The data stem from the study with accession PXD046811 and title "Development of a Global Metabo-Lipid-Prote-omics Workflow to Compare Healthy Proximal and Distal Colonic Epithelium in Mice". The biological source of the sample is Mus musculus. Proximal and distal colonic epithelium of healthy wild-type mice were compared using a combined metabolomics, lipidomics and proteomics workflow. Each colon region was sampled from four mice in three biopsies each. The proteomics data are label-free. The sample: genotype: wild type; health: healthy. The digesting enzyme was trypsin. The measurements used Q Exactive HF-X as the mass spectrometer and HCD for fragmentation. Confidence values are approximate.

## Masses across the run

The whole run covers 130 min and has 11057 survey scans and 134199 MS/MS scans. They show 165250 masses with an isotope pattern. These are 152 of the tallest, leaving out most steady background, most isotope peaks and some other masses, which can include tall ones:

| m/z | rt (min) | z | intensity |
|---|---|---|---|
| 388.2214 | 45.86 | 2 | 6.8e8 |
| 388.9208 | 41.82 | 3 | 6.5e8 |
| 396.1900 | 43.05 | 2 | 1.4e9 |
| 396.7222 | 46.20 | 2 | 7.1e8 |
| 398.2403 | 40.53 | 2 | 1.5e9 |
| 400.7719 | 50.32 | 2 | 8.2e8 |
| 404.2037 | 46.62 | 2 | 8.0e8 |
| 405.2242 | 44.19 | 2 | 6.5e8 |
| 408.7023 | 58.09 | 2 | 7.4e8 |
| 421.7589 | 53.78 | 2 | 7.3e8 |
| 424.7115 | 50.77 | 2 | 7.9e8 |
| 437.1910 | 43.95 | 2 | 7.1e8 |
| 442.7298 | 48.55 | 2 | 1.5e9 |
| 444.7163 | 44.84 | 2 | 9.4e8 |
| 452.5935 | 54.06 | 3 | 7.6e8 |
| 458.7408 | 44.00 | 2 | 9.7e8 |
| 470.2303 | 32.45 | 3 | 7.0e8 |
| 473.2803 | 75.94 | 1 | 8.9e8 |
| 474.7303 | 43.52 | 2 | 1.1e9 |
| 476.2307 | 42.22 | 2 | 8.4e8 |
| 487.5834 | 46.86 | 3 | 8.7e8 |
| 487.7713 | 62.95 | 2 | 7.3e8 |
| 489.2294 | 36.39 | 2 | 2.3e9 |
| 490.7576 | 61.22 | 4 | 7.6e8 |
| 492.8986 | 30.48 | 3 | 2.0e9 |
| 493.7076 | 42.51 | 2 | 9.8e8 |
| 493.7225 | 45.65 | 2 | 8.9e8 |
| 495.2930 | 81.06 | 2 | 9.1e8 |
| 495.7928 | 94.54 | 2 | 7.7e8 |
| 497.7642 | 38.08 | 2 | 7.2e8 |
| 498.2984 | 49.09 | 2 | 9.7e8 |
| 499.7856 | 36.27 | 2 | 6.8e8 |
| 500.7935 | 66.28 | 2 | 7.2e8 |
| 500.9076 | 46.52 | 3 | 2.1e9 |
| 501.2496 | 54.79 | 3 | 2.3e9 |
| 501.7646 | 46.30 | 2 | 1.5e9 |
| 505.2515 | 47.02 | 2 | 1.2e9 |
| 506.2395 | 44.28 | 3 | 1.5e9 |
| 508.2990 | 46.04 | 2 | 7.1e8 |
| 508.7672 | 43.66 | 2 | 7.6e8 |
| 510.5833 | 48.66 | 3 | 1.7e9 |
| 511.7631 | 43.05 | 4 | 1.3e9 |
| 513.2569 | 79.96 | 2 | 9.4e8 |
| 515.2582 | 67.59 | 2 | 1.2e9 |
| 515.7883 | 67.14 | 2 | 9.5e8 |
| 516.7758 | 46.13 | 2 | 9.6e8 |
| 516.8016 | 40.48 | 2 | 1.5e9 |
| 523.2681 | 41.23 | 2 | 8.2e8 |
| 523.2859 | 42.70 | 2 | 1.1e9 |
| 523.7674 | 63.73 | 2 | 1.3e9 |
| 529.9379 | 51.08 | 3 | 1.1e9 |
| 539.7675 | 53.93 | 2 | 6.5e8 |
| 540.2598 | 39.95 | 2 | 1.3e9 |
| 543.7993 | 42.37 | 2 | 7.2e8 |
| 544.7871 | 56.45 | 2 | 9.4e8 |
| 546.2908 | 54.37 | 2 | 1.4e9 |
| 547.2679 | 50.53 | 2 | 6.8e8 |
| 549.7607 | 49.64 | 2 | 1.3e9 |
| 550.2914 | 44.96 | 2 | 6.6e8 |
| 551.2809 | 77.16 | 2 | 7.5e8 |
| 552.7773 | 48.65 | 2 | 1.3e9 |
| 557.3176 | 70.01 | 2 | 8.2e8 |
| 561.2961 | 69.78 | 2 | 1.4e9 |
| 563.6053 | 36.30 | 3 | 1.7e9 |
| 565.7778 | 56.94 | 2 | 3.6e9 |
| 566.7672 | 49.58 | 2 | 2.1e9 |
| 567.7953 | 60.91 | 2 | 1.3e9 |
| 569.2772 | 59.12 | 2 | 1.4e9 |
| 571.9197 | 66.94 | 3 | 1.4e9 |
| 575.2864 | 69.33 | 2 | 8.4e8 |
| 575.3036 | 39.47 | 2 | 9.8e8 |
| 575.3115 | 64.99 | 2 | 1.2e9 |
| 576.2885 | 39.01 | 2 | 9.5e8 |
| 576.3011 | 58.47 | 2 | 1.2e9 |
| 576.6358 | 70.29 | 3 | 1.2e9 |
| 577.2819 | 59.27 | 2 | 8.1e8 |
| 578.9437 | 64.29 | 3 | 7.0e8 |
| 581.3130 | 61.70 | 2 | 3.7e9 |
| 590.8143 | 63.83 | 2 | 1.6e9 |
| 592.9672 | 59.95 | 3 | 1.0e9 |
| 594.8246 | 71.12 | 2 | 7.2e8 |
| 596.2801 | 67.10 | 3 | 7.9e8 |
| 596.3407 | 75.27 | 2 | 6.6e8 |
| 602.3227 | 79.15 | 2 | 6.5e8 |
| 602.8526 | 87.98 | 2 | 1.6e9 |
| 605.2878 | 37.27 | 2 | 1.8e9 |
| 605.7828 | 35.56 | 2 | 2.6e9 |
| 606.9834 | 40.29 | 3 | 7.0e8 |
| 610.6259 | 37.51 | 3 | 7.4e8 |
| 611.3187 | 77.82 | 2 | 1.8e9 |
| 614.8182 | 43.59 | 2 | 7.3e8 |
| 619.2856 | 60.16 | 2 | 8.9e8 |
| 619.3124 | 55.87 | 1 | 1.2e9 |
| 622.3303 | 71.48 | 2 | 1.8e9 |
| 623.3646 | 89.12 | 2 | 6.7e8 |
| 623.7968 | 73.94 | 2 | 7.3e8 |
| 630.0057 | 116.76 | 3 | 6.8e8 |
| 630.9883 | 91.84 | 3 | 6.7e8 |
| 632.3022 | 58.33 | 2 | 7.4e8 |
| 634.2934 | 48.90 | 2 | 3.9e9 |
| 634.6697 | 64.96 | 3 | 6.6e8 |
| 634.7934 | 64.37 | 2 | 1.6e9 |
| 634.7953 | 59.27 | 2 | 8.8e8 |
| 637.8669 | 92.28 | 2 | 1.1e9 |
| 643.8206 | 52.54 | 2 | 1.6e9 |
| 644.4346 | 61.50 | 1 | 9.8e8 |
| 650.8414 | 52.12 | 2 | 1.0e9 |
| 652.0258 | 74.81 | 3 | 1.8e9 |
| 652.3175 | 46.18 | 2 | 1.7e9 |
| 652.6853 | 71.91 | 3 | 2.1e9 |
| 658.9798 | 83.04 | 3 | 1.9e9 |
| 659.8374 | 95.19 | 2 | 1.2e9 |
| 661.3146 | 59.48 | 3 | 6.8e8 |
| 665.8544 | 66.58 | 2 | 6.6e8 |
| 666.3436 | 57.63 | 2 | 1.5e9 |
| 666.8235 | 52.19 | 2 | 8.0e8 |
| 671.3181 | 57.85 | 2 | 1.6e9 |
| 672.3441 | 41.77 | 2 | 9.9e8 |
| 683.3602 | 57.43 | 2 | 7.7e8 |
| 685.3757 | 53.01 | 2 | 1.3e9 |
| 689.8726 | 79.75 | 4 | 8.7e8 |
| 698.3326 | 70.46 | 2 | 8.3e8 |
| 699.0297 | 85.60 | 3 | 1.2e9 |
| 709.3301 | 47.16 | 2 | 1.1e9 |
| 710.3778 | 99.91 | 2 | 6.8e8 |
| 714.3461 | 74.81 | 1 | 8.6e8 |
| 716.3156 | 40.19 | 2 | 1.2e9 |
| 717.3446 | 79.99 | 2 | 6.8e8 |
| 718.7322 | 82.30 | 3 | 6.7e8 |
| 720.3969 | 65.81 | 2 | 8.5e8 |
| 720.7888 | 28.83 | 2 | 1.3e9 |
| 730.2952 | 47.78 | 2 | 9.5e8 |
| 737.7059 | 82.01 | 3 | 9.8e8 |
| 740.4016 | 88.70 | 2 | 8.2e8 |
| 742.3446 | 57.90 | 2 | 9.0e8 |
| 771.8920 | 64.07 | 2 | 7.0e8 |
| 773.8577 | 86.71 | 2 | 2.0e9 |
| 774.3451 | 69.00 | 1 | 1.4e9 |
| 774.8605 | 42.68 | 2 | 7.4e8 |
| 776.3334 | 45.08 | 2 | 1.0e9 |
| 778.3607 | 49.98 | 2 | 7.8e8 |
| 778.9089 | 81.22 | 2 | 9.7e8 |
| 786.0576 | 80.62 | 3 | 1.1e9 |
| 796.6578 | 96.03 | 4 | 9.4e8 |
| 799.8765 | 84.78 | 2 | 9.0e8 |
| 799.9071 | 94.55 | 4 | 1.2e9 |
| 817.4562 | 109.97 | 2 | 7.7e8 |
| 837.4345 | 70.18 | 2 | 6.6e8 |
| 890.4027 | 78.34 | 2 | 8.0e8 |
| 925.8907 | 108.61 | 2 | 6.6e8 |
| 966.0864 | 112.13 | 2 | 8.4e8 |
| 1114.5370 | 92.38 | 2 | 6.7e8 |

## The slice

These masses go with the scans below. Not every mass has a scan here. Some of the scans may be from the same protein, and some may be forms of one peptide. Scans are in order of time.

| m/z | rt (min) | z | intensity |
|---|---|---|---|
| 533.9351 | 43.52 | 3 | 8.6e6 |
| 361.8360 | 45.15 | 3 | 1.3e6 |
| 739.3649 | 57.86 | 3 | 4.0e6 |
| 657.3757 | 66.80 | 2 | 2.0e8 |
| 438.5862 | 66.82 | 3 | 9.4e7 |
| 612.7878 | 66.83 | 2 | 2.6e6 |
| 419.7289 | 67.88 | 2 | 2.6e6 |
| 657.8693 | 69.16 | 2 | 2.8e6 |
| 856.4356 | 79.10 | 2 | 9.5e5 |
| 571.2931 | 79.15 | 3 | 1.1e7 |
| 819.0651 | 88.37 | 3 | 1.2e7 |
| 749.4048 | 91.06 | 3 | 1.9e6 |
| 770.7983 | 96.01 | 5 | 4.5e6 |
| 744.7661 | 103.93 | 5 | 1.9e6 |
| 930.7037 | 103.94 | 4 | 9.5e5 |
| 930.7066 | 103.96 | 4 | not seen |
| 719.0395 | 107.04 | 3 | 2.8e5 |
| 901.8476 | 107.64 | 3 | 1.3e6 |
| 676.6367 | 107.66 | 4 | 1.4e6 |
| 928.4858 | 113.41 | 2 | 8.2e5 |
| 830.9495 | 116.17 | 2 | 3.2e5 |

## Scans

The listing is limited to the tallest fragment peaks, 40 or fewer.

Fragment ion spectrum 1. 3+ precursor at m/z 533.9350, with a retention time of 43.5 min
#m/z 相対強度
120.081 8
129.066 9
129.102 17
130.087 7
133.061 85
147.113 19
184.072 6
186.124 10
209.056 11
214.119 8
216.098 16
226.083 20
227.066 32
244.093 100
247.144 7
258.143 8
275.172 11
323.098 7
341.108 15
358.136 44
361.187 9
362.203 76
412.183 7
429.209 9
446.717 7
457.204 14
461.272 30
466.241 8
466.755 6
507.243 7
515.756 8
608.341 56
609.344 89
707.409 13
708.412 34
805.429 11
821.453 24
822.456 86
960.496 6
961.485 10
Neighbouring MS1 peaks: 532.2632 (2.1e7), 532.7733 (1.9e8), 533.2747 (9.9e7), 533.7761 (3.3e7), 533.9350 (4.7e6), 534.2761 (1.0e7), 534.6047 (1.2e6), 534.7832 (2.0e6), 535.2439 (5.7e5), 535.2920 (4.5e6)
ID: HRLSPADDELYQR, uncertain; else SSTTRVSYDYRHK, outside chance
The evidence is split between these peptides.
Ions assigned (first sequence): 466.241 [y3], 446.717 [b8++]

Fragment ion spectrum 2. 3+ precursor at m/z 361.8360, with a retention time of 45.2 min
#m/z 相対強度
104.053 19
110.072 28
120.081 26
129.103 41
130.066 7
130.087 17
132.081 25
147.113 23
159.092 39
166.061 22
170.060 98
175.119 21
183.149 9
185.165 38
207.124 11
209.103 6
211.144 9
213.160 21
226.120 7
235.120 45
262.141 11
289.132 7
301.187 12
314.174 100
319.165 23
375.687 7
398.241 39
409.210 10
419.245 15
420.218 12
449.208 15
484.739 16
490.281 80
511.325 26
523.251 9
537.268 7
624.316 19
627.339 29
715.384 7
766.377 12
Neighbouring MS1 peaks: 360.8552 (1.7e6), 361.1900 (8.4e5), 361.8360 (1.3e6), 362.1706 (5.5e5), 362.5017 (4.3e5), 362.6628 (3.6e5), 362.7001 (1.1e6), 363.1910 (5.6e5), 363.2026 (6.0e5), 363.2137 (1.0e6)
ID: WMDKNFDK, secure
Ions assigned: 129.103 [y1-H2O], 159.092 [Imm-W], 120.081 [Imm-F], 147.113 [y1], 104.053 [Imm-M], 130.087 [y1-NH3], 449.208 [y7++], 766.377 [y6], 262.141 [y2], 409.210 [y3], 523.251 [y4]

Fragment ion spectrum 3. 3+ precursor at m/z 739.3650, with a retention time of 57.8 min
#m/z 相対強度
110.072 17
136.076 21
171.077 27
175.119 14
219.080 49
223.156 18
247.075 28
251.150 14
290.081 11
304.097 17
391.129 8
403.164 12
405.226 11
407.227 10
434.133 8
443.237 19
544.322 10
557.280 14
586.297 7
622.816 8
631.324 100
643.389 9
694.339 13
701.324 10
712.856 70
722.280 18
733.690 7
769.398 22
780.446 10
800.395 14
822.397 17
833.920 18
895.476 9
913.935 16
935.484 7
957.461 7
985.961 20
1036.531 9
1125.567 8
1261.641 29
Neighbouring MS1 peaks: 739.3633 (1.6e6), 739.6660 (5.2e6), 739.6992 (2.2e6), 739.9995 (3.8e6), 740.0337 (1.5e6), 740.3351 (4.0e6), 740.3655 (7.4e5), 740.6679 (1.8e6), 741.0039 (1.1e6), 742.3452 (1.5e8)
ID: HIDTAYVYQTENHVGQAIR isolated at M+1, probable
Ions assigned: 136.076 [Imm-Y], 223.156 [a2], 110.072 [Imm-H], 251.150 [b2], 800.395 [b7], 175.119 [y1], 544.322 [y5], 780.446 [y7], 701.324 [b6], 643.389 [y6]

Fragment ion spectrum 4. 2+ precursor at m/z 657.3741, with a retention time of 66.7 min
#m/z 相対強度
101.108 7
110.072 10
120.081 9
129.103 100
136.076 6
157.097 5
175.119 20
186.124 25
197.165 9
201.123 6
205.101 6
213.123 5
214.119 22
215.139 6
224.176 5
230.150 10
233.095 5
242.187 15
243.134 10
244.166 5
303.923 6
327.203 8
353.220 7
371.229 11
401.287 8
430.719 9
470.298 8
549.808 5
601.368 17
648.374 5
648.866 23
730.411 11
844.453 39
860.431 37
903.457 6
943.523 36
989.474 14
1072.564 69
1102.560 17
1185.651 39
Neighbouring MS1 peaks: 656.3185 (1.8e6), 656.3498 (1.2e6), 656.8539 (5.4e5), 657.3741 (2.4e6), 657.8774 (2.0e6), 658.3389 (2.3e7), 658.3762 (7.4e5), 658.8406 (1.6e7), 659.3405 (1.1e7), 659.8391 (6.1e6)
ID: KLEVNEAELLR, secure
Ions assigned: 1072.564 [y9], 844.453 [y7], 1185.651 [y10], 943.523 [y8], 648.866 [prec-NH3++], 175.119 [y1], 601.368 [y5], 242.187 [b2], 730.411 [y6], 371.229 [b3], 243.134 [internal-LE], 470.298 [b4], 401.287 [y3], 101.108 [a1], 353.220 [b3-H2O], 215.139 [internal-LE-CO], 648.374 [prec-H2O++], 224.176 [b2-H2O]
Further peaks fit a co-eluting peptide: NVIEPMASEGLR [z=2] - 214.119 [b2], 327.203 [b3], 860.431 [y8], 989.474 [y9], 1102.560 [y10]

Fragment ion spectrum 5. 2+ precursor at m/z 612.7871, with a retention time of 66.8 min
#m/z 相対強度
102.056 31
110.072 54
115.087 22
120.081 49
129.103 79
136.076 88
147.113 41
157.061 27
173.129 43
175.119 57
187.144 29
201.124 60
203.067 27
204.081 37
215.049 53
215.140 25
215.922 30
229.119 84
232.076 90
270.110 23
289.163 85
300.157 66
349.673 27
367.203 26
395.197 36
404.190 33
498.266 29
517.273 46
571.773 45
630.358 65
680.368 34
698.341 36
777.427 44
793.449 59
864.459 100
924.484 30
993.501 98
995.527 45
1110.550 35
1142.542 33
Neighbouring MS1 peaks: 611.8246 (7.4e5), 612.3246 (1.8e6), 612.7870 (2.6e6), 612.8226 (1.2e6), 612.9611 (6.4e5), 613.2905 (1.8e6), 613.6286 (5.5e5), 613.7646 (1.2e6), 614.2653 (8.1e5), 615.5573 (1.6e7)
ID: AC[Carbamidomethyl]ESFLLDNR, secure
Ions assigned: 864.459 [y7], 993.501 [y8], 232.076 [b2], 289.163 [y2], 630.358 [y5], 175.119 [y1], 120.081 [Imm-F], 517.273 [y4], 777.427 [y6], 204.081 [a2], 404.190 [y3], 102.056 [Imm-E]
Further peaks fit a co-eluting peptide: LDAMLEEFKK [z=2] - 147.113 [y1], 229.119 [b2], 300.157 [b3], 793.449 [y6], 924.484 [y7], 995.527 [y8], 1110.550 [y9]

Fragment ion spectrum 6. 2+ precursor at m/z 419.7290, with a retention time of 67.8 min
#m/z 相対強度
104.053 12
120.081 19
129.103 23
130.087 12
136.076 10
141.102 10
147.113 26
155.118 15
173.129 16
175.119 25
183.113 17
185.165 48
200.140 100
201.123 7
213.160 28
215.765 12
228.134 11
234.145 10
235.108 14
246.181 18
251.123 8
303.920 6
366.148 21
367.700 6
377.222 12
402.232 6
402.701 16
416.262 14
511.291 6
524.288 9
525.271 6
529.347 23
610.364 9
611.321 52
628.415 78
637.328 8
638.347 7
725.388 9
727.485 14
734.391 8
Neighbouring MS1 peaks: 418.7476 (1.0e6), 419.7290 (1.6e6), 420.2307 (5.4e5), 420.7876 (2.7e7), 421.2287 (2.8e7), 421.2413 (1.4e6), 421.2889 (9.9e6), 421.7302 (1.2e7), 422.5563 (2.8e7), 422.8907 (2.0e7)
ID: NISFMVK, secure
Ions assigned: 200.140 [a2], 611.321 [y5], 147.113 [y1], 129.103 [y1-H2O], 366.148 [internal-SFM], 120.081 [Imm-F], 246.181 [y2], 104.053 [Imm-M], 130.087 [y1-NH3], 377.222 [y3], 228.134 [b2], 524.288 [y4]

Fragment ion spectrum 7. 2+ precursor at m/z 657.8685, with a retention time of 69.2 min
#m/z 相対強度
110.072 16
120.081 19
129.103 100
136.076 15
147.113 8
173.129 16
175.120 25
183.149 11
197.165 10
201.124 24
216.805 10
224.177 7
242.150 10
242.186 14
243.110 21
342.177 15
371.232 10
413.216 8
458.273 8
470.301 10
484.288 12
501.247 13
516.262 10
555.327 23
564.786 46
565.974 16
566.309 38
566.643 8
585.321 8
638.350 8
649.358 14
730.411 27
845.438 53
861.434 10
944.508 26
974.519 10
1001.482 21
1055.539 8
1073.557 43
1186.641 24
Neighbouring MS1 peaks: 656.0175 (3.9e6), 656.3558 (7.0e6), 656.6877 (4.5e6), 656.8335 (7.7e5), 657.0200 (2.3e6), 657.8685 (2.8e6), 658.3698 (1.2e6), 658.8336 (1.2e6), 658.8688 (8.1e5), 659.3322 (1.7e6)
Relative to scan 4, this peptide measures about 0.99 Da heavier. The peaks in common include that scan's b2, b3, b4, y1 and y6. Shifted by that mass: that scan's y7 to 845.438, y8 to 944.508, y9 to 1073.557, y10 to 1186.641.
ID: KLEVN[Deamidated]EAELLR, secure
Ions assigned: 845.438 [y7], 1073.557 [y9], 730.411 [y6], 944.508 [y8], 175.120 [y1], 1186.641 [y10], 242.186 [b2], 649.358 [prec-NH3++], 371.232 [b3], 470.301 [b4], 585.321 [b5], 1055.539 [y9-H2O], 224.177 [b2-H2O]

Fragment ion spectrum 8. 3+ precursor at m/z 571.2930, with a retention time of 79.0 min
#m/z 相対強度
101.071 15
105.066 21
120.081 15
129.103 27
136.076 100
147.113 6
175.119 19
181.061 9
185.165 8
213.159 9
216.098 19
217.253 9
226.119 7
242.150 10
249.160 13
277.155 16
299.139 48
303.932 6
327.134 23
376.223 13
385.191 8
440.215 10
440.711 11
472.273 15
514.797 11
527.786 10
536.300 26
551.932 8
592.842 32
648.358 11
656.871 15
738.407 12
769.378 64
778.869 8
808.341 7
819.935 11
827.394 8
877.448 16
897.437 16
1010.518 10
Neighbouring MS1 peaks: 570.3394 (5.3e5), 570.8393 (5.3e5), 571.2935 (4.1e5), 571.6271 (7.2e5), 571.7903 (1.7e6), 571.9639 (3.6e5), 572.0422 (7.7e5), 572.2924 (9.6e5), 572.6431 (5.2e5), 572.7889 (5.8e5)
ID: YYVLYIQPSC[Carbamidomethyl]IHR, probable
Ions assigned: 136.076 [Imm-Y], 769.378 [y6], 299.139 [a2], 327.134 [b2], 175.119 [y1], 277.155 [internal-LY], 897.437 [y7], 101.071 [Imm-Q], 249.160 [internal-LY-CO], 376.223 [internal-YVL], 440.711 [y7-NH3++], 1010.518 [y8], 440.215 [y7-H2O++], 242.150 [internal-IQ], 213.159 [internal-VL], 185.165 [internal-VL-CO], 385.191 [y6++], 226.119 [internal-QP]

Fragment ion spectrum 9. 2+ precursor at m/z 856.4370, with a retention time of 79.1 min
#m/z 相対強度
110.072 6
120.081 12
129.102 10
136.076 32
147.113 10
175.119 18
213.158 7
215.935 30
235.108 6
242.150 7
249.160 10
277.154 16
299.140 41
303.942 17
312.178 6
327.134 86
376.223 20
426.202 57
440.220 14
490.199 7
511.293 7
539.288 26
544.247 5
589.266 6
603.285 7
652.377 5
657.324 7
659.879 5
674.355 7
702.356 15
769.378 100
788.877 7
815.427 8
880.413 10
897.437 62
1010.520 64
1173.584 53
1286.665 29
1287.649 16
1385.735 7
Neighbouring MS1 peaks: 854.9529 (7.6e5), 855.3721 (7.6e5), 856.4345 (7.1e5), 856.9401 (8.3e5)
The same neutral mass as scan 8, in a different charge state and at about the same time. Recurring here: that scan's b2, y1, y6, y7 and y8.
ID: YYVLYIQPSC[Carbamidomethyl]IHR, secure
Ions assigned: 769.378 [y6], 327.134 [b2], 1010.520 [y8], 897.437 [y7], 426.202 [b3], 1173.584 [y9], 299.140 [a2], 136.076 [Imm-Y], 1286.665 [y10], 539.288 [b4], 376.223 [internal-YVL], 175.119 [y1], 277.154 [internal-LY], 702.356 [b5], 440.220 [y7-H2O++], 880.413 [y7-NH3], 249.160 [internal-LY-CO], 815.427 [b6], 213.158 [internal-VL], 511.293 [a4], 1385.735 [y11], 242.150 [internal-IQ], 674.355 [a5], 110.072 [Imm-H], 312.178 [y2]

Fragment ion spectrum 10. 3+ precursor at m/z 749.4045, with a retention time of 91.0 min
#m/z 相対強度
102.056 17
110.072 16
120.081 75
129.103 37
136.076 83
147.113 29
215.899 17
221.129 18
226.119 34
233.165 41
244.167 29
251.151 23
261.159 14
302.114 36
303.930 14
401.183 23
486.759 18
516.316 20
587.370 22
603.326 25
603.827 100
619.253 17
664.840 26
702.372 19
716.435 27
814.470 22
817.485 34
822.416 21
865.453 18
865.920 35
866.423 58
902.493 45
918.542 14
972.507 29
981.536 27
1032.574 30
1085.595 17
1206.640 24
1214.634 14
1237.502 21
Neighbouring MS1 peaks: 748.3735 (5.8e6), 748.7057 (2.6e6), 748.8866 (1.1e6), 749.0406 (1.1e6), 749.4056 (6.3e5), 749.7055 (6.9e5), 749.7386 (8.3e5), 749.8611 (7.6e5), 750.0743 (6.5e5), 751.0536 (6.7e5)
ID: FGIIRPGC[Carbamidomethyl]ALENTTSILQQK, probable
Ions assigned: 120.081 [Imm-F], 129.103 [y1-H2O], 817.485 [y7], 1032.574 [y9], 972.507 [b9], 147.113 [y1], 716.435 [y6], 664.840 [b12++], 587.370 [b5], 516.316 [y4], 486.759 [b9++], 1085.595 [b10], 102.056 [Imm-E], 1214.634 [b11], 918.542 [y8]

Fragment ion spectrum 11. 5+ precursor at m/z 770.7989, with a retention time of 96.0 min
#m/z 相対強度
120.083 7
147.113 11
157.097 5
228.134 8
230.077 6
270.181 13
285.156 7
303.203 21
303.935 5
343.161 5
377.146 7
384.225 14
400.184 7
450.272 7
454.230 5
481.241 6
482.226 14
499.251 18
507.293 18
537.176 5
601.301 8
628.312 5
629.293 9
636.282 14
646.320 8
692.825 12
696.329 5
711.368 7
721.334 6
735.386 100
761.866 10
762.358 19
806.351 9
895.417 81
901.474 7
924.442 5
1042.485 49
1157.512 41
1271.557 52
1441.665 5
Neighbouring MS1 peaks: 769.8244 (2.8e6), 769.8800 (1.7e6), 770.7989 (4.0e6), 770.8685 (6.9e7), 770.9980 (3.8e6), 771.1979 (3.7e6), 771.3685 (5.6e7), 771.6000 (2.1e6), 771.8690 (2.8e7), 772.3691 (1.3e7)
ID: unidentified

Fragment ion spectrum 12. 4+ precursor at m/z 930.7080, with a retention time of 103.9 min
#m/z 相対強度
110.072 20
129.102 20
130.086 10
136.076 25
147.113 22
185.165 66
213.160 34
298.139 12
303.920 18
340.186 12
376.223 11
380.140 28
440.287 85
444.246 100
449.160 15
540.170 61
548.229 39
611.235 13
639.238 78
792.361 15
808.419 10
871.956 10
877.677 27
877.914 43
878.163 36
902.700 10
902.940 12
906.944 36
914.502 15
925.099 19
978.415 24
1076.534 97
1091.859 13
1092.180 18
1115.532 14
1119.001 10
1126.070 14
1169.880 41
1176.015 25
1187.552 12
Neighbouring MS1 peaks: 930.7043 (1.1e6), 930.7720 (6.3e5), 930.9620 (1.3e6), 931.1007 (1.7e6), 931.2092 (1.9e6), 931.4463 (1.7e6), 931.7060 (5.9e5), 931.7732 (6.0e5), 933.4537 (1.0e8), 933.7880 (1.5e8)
ID: LVYADTIKDLLTHC[Carbamidomethyl]VIQDDLDKDC[Carbamidomethyl]SNMVPAEK, uncertain
Ions assigned: 444.246 [y4], 185.165 [a2], 1169.880 [y30+++], 213.160 [b2], 136.076 [Imm-Y], 147.113 [y1], 110.072 [Imm-H], 129.102 [y1-H2O], 1115.532 [y29+++], 1091.859 [y28+++], 298.139 [internal-PAE], 376.223 [b3], 130.086 [y1-NH3], 871.956 [b15++], 1119.001 [y19++]

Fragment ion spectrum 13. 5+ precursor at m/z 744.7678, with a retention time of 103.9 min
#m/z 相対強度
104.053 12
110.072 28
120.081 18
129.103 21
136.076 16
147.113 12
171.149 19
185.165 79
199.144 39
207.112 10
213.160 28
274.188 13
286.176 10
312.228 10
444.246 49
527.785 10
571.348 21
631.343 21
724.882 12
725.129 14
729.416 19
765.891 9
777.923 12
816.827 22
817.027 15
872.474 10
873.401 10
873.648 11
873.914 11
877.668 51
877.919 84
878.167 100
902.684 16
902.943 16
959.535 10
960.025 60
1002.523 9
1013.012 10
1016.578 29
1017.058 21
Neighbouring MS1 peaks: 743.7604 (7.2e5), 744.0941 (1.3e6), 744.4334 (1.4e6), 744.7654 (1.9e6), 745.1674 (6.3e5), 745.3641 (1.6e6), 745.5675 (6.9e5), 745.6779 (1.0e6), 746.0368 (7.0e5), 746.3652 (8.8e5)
ID: LVYADTIKDLLTHC[Carbamidomethyl]VIQDDLDKDC[Carbamidomethyl]SNMVPAEK, uncertain
Ions assigned: 185.165 [a2], 444.246 [y4], 213.160 [b2], 110.072 [Imm-H], 129.103 [y1-H2O], 136.076 [Imm-Y], 147.113 [y1], 104.053 [Imm-M], 1002.523 [b9-NH3]

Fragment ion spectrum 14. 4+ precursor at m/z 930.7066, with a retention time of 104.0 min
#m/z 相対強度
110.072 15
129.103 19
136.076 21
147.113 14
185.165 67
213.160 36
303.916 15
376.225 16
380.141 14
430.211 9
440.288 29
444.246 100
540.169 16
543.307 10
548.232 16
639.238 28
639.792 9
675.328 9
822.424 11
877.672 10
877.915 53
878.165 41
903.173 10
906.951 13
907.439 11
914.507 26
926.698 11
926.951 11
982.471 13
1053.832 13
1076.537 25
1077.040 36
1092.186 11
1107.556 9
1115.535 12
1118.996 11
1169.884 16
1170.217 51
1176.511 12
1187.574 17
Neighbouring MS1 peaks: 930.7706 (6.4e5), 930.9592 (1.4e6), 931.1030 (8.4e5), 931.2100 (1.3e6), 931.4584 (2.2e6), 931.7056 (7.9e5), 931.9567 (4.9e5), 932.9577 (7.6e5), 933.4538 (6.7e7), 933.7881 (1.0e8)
ID: LVYADTIKDLLTHC[Carbamidomethyl]VIQDDLDKDC[Carbamidomethyl]SNMVPAEK, probable
Ions assigned: 444.246 [y4], 185.165 [a2], 1170.217 [y30+++ isotope], 213.160 [b2], 136.076 [Imm-Y], 129.103 [y1-H2O], 1169.884 [y30+++], 376.225 [b3], 110.072 [Imm-H], 147.113 [y1], 1115.535 [y29+++], 1118.996 [y19++], 822.424 [b14++], 543.307 [y5], 1107.556 [b19++], 639.792 [y11++]

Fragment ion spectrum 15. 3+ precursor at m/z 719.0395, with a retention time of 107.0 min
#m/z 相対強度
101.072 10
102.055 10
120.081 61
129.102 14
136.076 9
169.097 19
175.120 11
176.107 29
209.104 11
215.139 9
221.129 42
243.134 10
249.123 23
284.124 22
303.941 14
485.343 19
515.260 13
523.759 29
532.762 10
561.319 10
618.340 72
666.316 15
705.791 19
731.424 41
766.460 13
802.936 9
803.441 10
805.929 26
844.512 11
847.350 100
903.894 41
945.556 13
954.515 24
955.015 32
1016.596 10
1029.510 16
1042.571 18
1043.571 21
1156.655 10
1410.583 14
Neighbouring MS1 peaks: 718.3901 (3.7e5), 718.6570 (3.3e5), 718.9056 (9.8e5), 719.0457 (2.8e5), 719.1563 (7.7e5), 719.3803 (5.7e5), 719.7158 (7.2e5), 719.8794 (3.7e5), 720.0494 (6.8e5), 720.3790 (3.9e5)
ID: no confident match

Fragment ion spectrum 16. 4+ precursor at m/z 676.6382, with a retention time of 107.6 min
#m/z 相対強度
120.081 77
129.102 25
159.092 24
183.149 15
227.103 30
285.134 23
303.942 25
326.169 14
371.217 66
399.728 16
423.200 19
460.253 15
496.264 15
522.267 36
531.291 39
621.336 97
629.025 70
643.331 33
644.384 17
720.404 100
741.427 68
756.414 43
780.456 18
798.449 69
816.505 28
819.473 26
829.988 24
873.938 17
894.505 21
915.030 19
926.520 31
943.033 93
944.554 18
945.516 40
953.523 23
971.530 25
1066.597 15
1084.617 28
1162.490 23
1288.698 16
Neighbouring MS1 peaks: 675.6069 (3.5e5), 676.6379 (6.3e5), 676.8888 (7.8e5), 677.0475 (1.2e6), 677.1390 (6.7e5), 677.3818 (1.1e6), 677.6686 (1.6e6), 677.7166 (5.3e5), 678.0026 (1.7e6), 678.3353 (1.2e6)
ID: GHEVVVVVPEVSWQLTKPLNFVVK, probable
Ions assigned: 720.404 [b7], 621.336 [b6], 943.033 [y16++], 120.081 [Imm-F], 629.025 [y16+++], 522.267 [b5], 227.103 [internal-PE], 816.505 [y7], 819.473 [b8], 129.102 [y1-H2O], 159.092 [Imm-W], 829.988 [y14++], 894.505 [y15++], 423.200 [b4], 780.456 [y13++], 326.169 [internal-VPE]
Further peaks fit a co-eluting peptide: EAGFLRPVTIFGPIADVAR [z=3] - 460.253 [y4], 531.291 [y5], 741.427 [y7], 798.449 [y8], 945.516 [y9], 971.530 [b9], 1084.617 [b10], 1288.698 [b12]

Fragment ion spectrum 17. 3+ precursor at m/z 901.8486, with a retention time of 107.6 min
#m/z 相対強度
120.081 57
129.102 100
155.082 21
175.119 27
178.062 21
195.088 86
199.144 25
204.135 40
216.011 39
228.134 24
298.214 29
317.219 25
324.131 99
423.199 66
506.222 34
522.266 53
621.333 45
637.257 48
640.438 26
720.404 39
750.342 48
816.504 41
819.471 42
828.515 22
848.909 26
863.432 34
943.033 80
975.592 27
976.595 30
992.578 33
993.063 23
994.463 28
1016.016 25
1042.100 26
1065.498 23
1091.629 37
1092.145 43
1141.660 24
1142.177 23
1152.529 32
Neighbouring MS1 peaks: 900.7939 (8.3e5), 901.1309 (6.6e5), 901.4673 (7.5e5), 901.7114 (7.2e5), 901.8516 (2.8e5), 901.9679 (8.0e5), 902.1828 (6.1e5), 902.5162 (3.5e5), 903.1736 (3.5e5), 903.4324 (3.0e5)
Same neutral mass as scan 16, at another charge and at about the same time. Recurring here: scan 16's b4, b5, b6, b7, b8, y7 and y16++.
ID: GHEVVVVVPEVSWQLTKPLNFVVK, probable
Ions assigned: 129.102 [y1-H2O], 324.131 [b3], 195.088 [b2], 943.033 [y16++], 423.199 [b4], 120.081 [Imm-F], 522.266 [b5], 621.333 [b6], 819.471 [b8], 816.504 [y7], 720.404 [b7], 1091.629 [y19++], 992.578 [y17++], 298.214 [internal-VVV], 1042.100 [y18++], 199.144 [internal-VV], 228.134 [internal-LN]

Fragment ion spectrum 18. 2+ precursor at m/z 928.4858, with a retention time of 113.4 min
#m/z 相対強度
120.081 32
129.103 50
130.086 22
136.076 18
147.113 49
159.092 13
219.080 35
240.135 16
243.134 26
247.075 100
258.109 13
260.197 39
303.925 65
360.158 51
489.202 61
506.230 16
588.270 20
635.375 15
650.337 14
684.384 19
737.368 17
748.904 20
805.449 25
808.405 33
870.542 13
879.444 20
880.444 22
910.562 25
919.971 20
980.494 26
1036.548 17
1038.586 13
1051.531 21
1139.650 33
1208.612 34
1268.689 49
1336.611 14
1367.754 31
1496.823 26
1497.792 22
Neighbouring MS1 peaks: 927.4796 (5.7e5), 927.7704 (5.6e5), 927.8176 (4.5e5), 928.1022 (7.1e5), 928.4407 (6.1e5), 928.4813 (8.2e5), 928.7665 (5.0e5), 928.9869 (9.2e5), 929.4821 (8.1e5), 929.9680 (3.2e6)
ID: DMIEVETQFKDFLLK, probable
Ions assigned: 247.075 [b2], 489.202 [b4], 360.158 [b3], 129.103 [y1-H2O], 147.113 [y1], 1268.689 [y10], 260.197 [y2], 219.080 [a2], 1139.650 [y9], 120.081 [Imm-F], 1367.754 [y11], 243.134 [internal-IE], 805.449 [y13++], 130.086 [y1-NH3], 748.904 [y12++], 919.971 [prec-NH3++], 588.270 [b5], 684.384 [y11++], 635.375 [y5], 1336.611 [b11]

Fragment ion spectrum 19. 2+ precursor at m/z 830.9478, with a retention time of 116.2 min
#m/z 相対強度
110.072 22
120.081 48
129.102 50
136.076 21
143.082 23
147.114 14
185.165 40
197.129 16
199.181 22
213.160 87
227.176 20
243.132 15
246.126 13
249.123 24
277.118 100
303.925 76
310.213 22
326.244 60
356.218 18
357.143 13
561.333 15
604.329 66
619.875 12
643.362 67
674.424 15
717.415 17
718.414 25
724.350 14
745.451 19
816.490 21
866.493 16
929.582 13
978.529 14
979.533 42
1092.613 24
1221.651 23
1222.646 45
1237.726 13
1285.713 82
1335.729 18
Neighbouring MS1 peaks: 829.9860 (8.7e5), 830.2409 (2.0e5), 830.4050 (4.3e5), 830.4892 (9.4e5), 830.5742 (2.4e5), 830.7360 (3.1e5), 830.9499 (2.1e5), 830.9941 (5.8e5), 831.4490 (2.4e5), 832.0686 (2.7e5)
ID: FEVPSGDLAALLSSVR, probable
Ions assigned: 277.118 [b2], 1285.713 [y13], 643.362 [y13++], 120.081 [Imm-F], 249.123 [a2], 816.490 [y8], 745.451 [y7], 674.424 [y6], 561.333 [y5], 357.143 [internal-PSGD], 929.582 [y9]

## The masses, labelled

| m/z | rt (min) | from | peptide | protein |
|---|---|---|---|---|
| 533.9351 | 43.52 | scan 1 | HRLSPADDELYQR (only a guess) | Ndufaf3, if the peptide is right |
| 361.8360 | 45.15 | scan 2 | WMDKNFDK | Erap1 |
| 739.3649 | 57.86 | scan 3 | HIDTAYVYQTENHVGQAIR isolated at M+1 | Akr1c19 |
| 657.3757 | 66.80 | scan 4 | KLEVNEAELLR | Cavin1 |
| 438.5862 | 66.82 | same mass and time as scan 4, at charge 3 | KLEVNEAELLR | Cavin1 |
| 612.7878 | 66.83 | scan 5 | AC[Carbamidomethyl]ESFLLDNR | Acot11 |
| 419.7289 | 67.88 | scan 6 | NISFMVK | Adam10 |
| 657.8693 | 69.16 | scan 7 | KLEVN[Deamidated]EAELLR | Cavin1 |
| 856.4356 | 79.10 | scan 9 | YYVLYIQPSC[Carbamidomethyl]IHR | Arpin |
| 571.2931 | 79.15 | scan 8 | YYVLYIQPSC[Carbamidomethyl]IHR | Arpin |
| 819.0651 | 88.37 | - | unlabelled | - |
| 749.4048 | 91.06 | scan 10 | FGIIRPGC[Carbamidomethyl]ALENTTSILQQK | Yrdc |
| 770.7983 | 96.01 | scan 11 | unlabelled | - |
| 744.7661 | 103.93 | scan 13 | LVYADTIKDLLTHC[Carbamidomethyl]VIQDDLDKDC[Carbamidomethyl]SNMVPAEK (uncertain) | Acot11, if the peptide is right |
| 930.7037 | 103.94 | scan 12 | LVYADTIKDLLTHC[Carbamidomethyl]VIQDDLDKDC[Carbamidomethyl]SNMVPAEK (uncertain) | Acot11, if the peptide is right |
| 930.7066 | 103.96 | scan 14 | LVYADTIKDLLTHC[Carbamidomethyl]VIQDDLDKDC[Carbamidomethyl]SNMVPAEK | Acot11 |
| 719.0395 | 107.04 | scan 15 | unlabelled | - |
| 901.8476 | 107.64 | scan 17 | GHEVVVVVPEVSWQLTKPLNFVVK | Ugt1a7 |
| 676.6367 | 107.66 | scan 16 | GHEVVVVVPEVSWQLTKPLNFVVK | Ugt1a7 |
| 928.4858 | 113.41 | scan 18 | DMIEVETQFKDFLLK | Erap1 |
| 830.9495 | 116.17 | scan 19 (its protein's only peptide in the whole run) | FEVPSGDLAALLSSVR | Th (rests on one peptide) |

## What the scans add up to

- Scans 2 and 18: 2 peptides of Endoplasmic reticulum aminopeptidase 1 (Erap1, Q9EQH2). These scans cover residues 680-694 and 910-917 of its 930 residues.
- Scans 5 and 14: 2 peptides of Acyl-coenzyme A thioesterase 11 (Acot11, Q8VHQ9). These scans cover residues 187-218 and 575-584 of its 594 residues. Scans 12 and 13 may belong here too.